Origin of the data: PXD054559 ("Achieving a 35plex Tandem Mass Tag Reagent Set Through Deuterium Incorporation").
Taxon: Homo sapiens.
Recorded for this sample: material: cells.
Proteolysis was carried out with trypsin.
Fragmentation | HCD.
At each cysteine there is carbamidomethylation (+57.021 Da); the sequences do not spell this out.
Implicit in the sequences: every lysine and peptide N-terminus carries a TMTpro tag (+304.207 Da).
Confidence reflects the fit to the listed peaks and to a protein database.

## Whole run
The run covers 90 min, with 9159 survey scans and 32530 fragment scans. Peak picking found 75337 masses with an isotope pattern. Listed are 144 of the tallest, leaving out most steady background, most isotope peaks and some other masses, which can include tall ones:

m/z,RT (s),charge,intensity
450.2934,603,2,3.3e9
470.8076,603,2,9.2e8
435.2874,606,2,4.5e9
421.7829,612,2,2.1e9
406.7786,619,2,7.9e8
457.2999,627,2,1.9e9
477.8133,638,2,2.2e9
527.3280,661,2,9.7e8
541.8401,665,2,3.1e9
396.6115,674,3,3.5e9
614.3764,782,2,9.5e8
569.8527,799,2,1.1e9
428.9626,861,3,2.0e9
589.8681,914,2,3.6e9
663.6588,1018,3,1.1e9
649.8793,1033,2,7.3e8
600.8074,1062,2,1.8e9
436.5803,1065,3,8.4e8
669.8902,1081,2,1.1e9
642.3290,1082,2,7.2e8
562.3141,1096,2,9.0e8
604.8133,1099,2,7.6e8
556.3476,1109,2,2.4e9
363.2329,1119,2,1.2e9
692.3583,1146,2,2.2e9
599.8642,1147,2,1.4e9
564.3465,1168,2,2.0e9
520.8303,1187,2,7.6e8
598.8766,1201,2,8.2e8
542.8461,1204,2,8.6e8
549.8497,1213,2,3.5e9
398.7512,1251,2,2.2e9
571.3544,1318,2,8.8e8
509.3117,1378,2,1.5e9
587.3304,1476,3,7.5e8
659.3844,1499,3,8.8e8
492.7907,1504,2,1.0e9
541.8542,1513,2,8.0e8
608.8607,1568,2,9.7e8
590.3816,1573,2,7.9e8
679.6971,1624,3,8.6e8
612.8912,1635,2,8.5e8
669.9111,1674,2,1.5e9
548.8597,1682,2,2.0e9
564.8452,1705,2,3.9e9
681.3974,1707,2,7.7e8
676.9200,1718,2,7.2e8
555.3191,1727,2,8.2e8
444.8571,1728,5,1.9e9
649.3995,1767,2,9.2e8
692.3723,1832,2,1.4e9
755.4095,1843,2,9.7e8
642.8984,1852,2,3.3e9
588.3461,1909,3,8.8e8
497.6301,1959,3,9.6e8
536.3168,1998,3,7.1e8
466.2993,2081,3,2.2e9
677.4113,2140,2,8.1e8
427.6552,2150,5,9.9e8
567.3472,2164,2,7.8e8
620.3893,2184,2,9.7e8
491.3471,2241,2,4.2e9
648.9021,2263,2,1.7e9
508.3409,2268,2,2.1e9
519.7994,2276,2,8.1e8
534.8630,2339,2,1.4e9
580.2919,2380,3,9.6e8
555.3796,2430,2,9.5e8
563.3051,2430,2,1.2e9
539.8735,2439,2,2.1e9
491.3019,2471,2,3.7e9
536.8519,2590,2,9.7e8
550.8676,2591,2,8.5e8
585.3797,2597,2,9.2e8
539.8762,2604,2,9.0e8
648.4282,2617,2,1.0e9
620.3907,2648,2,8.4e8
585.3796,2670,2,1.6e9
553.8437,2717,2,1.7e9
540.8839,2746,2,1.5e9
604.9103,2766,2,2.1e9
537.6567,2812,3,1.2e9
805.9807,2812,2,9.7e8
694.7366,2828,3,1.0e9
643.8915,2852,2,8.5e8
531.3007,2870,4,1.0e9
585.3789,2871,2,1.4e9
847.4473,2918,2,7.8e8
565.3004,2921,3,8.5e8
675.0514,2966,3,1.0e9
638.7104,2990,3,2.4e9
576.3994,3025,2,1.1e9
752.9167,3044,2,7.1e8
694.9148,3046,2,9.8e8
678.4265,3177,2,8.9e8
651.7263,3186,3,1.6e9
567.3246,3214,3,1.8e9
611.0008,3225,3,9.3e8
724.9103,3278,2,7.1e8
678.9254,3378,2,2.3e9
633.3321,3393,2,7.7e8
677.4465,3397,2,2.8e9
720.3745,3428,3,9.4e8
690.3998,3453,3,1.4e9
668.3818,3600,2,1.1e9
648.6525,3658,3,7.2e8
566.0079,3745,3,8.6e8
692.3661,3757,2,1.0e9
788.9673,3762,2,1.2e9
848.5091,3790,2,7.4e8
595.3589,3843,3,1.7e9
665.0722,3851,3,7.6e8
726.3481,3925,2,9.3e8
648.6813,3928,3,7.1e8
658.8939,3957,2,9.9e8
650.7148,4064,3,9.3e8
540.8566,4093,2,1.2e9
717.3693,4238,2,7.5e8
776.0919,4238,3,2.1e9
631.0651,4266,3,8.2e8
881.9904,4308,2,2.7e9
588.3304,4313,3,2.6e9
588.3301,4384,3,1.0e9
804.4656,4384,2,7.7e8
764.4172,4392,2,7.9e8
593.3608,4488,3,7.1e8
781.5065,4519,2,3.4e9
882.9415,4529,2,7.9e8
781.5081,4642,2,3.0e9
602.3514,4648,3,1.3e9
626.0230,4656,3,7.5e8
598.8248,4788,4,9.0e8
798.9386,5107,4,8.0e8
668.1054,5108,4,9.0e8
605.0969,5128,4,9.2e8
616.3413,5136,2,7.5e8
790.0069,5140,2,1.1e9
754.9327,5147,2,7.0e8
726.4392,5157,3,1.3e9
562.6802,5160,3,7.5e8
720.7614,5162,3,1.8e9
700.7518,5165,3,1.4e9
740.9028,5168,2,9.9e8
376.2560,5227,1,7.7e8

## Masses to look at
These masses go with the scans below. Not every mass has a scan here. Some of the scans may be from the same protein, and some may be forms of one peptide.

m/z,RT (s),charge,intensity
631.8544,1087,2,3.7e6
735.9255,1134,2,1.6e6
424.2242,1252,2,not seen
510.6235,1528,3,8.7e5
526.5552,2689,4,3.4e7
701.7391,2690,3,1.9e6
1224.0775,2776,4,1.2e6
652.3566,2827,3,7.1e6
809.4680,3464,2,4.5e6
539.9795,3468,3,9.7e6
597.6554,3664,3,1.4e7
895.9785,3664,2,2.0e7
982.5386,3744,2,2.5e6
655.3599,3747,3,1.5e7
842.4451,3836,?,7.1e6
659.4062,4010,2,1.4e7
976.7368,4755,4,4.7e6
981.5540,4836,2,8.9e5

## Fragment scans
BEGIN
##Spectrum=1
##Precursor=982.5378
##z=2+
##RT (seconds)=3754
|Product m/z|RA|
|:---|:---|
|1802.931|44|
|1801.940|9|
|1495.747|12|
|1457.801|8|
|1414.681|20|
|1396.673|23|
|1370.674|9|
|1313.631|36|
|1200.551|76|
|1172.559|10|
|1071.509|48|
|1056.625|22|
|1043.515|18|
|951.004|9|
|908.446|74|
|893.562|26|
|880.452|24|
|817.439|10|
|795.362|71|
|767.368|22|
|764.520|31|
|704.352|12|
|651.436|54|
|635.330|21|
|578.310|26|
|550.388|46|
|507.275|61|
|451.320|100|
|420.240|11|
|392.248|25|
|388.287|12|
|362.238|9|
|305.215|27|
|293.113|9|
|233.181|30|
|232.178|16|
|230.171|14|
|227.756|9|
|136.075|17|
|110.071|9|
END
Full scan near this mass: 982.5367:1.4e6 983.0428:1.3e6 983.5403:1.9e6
Putative peptide: SDAGCLYELTVK (99%)
Ions assigned:
y1	451.320
b8	1200.551
b6	908.446
b5	795.362
b2	507.275
y3	651.436
b7	1071.509
y2	550.388
b9	1313.631
y4	764.520
whole tag	305.215
b3	578.310
y5	893.562
b1	392.248
a6	880.452
b10-H2O	1396.673
y6	1056.625
a5	767.368
b4	635.330
b10	1414.681
a7	1043.515
immonium Y	136.075
b11-H2O	1495.747
a8	1172.559
internal YE	293.113
y10	1457.801

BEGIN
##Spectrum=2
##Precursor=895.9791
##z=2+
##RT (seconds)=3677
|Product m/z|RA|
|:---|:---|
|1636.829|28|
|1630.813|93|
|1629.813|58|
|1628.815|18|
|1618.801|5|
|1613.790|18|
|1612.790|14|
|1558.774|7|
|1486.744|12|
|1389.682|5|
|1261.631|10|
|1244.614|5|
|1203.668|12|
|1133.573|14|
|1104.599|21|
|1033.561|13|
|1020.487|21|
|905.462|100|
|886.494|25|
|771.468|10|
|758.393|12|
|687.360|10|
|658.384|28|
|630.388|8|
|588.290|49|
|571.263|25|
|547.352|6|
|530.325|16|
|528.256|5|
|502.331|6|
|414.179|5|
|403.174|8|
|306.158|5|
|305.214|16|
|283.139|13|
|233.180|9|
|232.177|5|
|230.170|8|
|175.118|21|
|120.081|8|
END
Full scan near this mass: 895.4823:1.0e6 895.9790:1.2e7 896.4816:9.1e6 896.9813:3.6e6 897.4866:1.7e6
Putative peptide: PQQIDFAVPANMR (99%)
Ions assigned:
y8	905.462
y5	588.290
b3	658.384
y5-NH3	571.263
b5	886.494
b7	1104.599
y9	1020.487
y1	175.118
whole tag	305.214
b2	530.325
y10	1133.573
internal PAN	283.139
b6	1033.561
y7	758.393
b8	1203.668
y11	1261.631
y6	687.360
b4	771.468
y3-NH3	403.174
a3	630.388
immonium F	120.081
a2	502.331
y2	306.158
y12	1389.682
y11-NH3	1244.614
internal PANM	414.179

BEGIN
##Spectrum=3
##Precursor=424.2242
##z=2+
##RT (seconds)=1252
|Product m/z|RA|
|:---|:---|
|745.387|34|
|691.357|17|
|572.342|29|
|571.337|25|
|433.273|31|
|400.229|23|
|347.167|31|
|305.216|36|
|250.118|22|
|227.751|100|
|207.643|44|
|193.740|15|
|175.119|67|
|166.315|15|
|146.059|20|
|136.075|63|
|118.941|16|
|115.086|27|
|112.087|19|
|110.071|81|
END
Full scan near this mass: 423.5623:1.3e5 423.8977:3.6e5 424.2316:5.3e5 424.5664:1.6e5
Putative peptide: unknown

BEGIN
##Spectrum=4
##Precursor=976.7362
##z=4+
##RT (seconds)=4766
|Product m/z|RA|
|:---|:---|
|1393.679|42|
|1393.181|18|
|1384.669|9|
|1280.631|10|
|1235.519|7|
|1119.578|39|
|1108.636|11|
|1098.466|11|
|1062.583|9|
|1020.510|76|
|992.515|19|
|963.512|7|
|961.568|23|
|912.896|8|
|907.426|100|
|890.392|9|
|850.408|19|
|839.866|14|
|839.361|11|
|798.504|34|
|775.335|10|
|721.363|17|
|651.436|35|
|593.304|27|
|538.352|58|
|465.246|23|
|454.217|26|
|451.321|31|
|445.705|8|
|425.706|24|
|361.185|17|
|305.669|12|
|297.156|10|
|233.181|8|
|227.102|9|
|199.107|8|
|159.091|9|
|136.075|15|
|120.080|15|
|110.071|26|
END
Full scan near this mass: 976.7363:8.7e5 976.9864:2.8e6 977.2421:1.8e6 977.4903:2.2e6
Putative peptide: CQQEGLVPEGGVEEERDHWQQFYFLSK (99%)
Ions assigned:
b5	907.426
b6	1020.510
y2	538.352
y20++ M+1	1393.679
b7	1119.578
y3	651.436
y4	798.504
y1	451.321
b2	593.304
immonium H	110.071
y5	961.568
b1	465.246
b4	850.408
a6	992.515
y20++	1393.181
b3	721.363
immonium F	120.080
immonium Y	136.075
y6	1108.636
immonium W	159.091
b5-NH3	890.392
internal PE	227.102
internal PE-CO	199.107

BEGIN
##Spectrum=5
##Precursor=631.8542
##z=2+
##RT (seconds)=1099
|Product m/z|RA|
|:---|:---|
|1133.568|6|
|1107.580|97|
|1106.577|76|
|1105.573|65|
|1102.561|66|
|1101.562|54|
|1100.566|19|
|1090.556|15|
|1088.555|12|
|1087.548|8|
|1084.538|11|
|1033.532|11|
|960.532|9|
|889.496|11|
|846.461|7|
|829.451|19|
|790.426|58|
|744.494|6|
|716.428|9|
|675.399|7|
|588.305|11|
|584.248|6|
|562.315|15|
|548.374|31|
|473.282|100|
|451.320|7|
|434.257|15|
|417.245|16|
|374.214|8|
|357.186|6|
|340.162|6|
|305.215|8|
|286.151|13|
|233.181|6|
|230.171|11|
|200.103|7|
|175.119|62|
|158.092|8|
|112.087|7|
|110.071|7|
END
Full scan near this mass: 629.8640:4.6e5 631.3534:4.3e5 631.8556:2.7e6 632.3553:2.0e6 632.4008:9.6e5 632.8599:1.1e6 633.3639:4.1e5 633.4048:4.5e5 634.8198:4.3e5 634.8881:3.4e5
Putative peptide: EQLDVAQR (99%)
Ions assigned:
y4	473.282
y1	175.119
b4	790.426
y7	829.451
b1	434.257
b2	562.315
y2-NH3	286.151
b5	889.496
y5	588.305
b6	960.532
y1-NH3	158.092
y3	374.214
whole tag	305.215
immonium R-NH3	112.087
b3	675.399
y3-NH3	357.186

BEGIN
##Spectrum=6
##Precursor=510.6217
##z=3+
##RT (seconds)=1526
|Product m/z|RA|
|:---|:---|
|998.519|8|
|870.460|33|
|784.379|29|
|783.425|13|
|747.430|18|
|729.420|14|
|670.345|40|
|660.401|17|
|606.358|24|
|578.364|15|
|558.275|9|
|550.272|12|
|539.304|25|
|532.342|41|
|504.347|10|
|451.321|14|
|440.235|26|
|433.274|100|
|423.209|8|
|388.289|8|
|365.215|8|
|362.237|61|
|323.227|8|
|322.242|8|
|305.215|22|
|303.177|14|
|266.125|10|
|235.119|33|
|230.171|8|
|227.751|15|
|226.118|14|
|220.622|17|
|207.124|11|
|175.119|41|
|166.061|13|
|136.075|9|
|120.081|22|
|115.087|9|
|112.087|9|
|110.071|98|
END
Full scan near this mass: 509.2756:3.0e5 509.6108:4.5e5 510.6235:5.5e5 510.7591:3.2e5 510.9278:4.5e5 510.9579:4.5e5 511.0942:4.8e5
Putative peptide: QVQSLMVHQR (99%)
Ions assigned:
b1	433.274
immonium H	110.071
b2	532.342
y1	175.119
y5	670.345
y7	870.460
y3	440.235
y4	539.304
whole tag	305.215
b4	747.430
y3++	220.622
b3	660.401
y2	303.177
b4-H2O	729.420
y6	783.425
a2	504.347
internal HQ	266.125
immonium R-NH3	112.087
y8	998.519
y3-NH3	423.209

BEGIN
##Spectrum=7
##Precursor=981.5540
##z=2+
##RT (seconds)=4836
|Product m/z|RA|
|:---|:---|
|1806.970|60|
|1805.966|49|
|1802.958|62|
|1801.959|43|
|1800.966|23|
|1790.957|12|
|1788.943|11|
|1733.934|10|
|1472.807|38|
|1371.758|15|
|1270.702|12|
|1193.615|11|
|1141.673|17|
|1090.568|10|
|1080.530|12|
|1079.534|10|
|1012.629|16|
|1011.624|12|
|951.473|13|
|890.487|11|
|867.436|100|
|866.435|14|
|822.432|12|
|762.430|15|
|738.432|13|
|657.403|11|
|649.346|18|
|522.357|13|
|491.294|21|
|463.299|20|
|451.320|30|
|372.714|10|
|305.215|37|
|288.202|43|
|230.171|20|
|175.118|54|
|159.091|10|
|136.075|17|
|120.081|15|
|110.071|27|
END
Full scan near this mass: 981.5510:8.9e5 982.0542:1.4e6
Putative peptide: WTTEEQLLAVQAIR (99%)
Ions assigned:
y1	175.118
y2	288.202
whole tag	305.215
b1	491.294
a1	463.299
b5	951.473
b6 M+1	1080.530
b4	822.432
y9	1011.624
y6	657.403
immonium W	159.091
b6	1079.534

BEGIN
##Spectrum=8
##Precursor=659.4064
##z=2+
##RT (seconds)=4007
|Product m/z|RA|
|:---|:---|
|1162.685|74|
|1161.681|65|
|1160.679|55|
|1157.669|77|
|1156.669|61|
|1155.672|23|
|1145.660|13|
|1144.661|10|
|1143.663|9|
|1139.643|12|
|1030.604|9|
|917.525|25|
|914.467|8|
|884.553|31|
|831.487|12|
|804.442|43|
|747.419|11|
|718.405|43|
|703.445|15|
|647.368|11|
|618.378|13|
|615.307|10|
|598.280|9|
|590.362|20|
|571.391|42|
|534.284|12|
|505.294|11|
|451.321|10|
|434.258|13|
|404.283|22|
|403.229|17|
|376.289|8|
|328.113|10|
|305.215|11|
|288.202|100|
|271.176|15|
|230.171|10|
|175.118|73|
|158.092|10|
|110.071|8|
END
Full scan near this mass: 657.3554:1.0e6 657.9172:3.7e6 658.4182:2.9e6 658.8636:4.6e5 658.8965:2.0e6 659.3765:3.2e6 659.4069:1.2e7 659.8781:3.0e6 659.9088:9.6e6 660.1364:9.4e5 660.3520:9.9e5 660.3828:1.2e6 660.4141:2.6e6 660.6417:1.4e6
Putative peptide: EALEGILIR (99%)
Ions assigned:
y2	288.202
y1	175.118
b5	804.442
y5	571.391
y8	884.553
b6	917.525
y2-NH3	271.176
b1	434.258
b3	618.378
whole tag	305.215
b4	747.419
b2	505.294
y1-NH3	158.092
b7	1030.604

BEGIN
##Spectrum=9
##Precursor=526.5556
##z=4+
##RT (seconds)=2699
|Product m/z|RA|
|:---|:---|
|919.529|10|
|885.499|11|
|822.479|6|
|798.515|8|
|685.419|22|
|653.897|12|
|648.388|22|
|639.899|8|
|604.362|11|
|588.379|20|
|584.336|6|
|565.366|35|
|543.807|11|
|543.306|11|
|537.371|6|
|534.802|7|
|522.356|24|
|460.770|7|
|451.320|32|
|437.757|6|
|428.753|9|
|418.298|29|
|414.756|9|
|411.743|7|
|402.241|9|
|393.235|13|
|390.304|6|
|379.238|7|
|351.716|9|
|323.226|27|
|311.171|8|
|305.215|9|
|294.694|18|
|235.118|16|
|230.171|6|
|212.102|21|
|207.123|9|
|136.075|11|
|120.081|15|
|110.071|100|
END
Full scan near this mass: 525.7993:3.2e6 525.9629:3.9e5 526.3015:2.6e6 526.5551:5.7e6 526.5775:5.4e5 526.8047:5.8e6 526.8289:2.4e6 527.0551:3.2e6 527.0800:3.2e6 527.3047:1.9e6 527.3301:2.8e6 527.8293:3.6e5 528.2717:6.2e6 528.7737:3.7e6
Putative peptide: LFHTAPNVPHYAK (99%)
Ions assigned:
immonium H	110.071
b2	565.366
y1	451.320
b1	418.298
y2	522.356
y3	685.419
internal PN	212.102
internal PH	235.118
immonium F	120.081
b4-H2O++	393.235
immonium Y	136.075
b7++ M+1	543.807
b7++	543.306
y5	919.529
whole tag	305.215
b3++	351.716
b5-H2O++	428.753
b4++	402.241
internal PH-CO	207.123
internal PNV	311.171
y4++	411.743
a2	537.371
a1	390.304
y4	822.479
b5++	437.757

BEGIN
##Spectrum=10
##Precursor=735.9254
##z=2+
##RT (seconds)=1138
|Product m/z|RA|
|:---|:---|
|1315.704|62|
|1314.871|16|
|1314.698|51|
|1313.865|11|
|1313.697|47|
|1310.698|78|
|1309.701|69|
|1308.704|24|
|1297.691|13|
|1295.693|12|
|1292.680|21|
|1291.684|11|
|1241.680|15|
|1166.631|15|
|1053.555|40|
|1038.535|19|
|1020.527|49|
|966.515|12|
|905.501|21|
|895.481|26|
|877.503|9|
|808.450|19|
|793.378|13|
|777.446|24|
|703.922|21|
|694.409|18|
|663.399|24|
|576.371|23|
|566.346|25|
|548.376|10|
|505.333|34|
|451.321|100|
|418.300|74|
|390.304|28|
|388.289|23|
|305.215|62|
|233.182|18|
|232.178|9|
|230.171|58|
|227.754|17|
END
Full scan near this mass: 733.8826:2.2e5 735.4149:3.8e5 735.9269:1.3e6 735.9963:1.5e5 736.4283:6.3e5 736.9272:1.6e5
Putative peptide: LSASNQDK (99%)
Ions assigned:
y1	451.321
b1	418.300
whole tag	305.215
b7	1020.527
y7	1053.555
b2	505.333
a1	390.304
y5	895.481
y2	566.346
b4	663.399
b5	777.446
b3	576.371
b6	905.501
y4	808.450
y3	694.409
y6	966.515
a3	548.376
a6	877.503

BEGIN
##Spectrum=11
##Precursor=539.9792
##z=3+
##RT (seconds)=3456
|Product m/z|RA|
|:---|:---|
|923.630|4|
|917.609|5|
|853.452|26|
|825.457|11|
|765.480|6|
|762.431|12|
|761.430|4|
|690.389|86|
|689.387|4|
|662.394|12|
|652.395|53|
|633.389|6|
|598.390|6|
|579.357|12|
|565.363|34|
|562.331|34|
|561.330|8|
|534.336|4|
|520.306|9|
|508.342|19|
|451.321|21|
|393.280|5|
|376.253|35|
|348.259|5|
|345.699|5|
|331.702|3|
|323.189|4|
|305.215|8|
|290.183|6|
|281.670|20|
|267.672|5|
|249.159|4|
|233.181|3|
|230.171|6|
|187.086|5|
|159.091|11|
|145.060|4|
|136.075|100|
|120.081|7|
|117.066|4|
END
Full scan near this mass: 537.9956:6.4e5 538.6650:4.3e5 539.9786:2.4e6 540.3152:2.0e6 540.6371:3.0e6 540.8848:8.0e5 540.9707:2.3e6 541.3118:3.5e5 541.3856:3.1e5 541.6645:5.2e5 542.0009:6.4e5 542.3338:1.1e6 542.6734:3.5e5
Putative peptide: AWQYLSGGK (99%)
Ions assigned:
immonium Y	136.075
b3	690.389
y4	652.395
b1	376.253
b2	562.331
y3	565.363
b4	853.452
y1	451.321
y2	508.342
a3	662.394
immonium W	159.091
a4	825.457
whole tag	305.215
y5	765.480
a1	348.259
internal SG	145.060
internal SG-CO	117.066
a2	534.336

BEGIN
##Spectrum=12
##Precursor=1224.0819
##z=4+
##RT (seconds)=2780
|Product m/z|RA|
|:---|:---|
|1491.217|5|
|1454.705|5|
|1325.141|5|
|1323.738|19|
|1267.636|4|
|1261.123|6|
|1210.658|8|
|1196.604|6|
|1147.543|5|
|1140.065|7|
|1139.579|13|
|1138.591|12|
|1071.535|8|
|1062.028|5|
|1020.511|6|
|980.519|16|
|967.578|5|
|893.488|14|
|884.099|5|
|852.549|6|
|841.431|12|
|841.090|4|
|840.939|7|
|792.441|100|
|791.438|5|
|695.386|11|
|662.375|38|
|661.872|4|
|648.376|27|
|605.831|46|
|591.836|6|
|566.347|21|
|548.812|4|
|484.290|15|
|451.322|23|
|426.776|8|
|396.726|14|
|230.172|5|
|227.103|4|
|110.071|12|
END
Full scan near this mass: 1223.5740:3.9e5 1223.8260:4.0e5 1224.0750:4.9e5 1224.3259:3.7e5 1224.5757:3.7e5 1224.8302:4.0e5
Putative peptide: KDDENIPMETEETHLEETTESQQN[+0.9840]GEEGTSTPEDK as its M+2 isotope (40%); KDDENIPMETEETHLEETTESQQNGEEGTSTPEDK as its M+3 isotope (40%); something unlisted (20%)
The 1 Da shift has two readings: isotope or deamidation.
Ions assigned, taking the likeliest candidate:
y4	792.441
b5++	605.831
b6++	662.375
y1	451.322
y2	566.347
b6	1323.738
y6	980.519
b3++	484.290
y5	893.488
y4++	396.726
b14++	1139.579
y8	1138.591
immonium H	110.071
y3	695.386
b5	1210.658
b2++	426.776
b9++	840.939
b2	852.549
b12++	1020.511
b3	967.578
b17++	1325.141
b13-H2O++	1062.028
internal PE	227.103
y9	1267.636
b4++	548.812

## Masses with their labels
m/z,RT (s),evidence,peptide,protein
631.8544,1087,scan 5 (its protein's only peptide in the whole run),EQLDVAQR,PHLDB3 (rests on one peptide)
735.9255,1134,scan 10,LSASNQDK,KNL1
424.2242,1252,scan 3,no label,-
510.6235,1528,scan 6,QVQSLMVHQR,SMARCE1
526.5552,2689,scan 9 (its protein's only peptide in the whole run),LFHTAPNVPHYAK,METAP1 (rests on one peptide)
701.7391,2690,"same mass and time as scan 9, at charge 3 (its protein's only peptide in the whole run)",LFHTAPNVPHYAK,METAP1 (rests on one peptide)
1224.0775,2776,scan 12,KDDENIPMETEETHLEETTESQQN[+0.9840]GEEGTSTPEDK as its M+2 isotope (uncertain),SMARCE1
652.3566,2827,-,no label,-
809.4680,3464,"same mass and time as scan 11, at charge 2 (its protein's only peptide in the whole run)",AWQYLSGGK,TBC1D10A (rests on one peptide)
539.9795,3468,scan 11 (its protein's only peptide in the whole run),AWQYLSGGK,TBC1D10A (rests on one peptide)
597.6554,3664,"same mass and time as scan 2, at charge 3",PQQIDFAVPANMR,ETHE1
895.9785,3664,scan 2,PQQIDFAVPANMR,ETHE1
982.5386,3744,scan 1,SDAGCLYELTVK,FBXO2
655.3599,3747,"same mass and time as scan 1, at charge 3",SDAGCLYELTVK,FBXO2
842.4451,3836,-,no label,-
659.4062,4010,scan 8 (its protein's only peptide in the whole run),EALEGILIR,PHKA2 (rests on one peptide)
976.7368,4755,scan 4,CQQEGLVPEGGVEEERDHWQQFYFLSK,FBXO2
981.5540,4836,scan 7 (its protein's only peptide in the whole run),WTTEEQLLAVQAIR,RCOR1 (rests on one peptide)

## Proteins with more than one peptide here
- Scans 1 and 4: 2 peptides of F-box only protein 2 (FBXO2, Q9UK22). These scans cover residues 92-118 and 211-222 of its 296 residues.
- Scans 6 and 12: 2 peptides of SWI/SNF-related matrix-associated actin-dependent regulator of chromatin subfamily E member 1 (SMARCE1, Q969G3). These scans cover residues 230-239 and 333-367 of its 411 residues.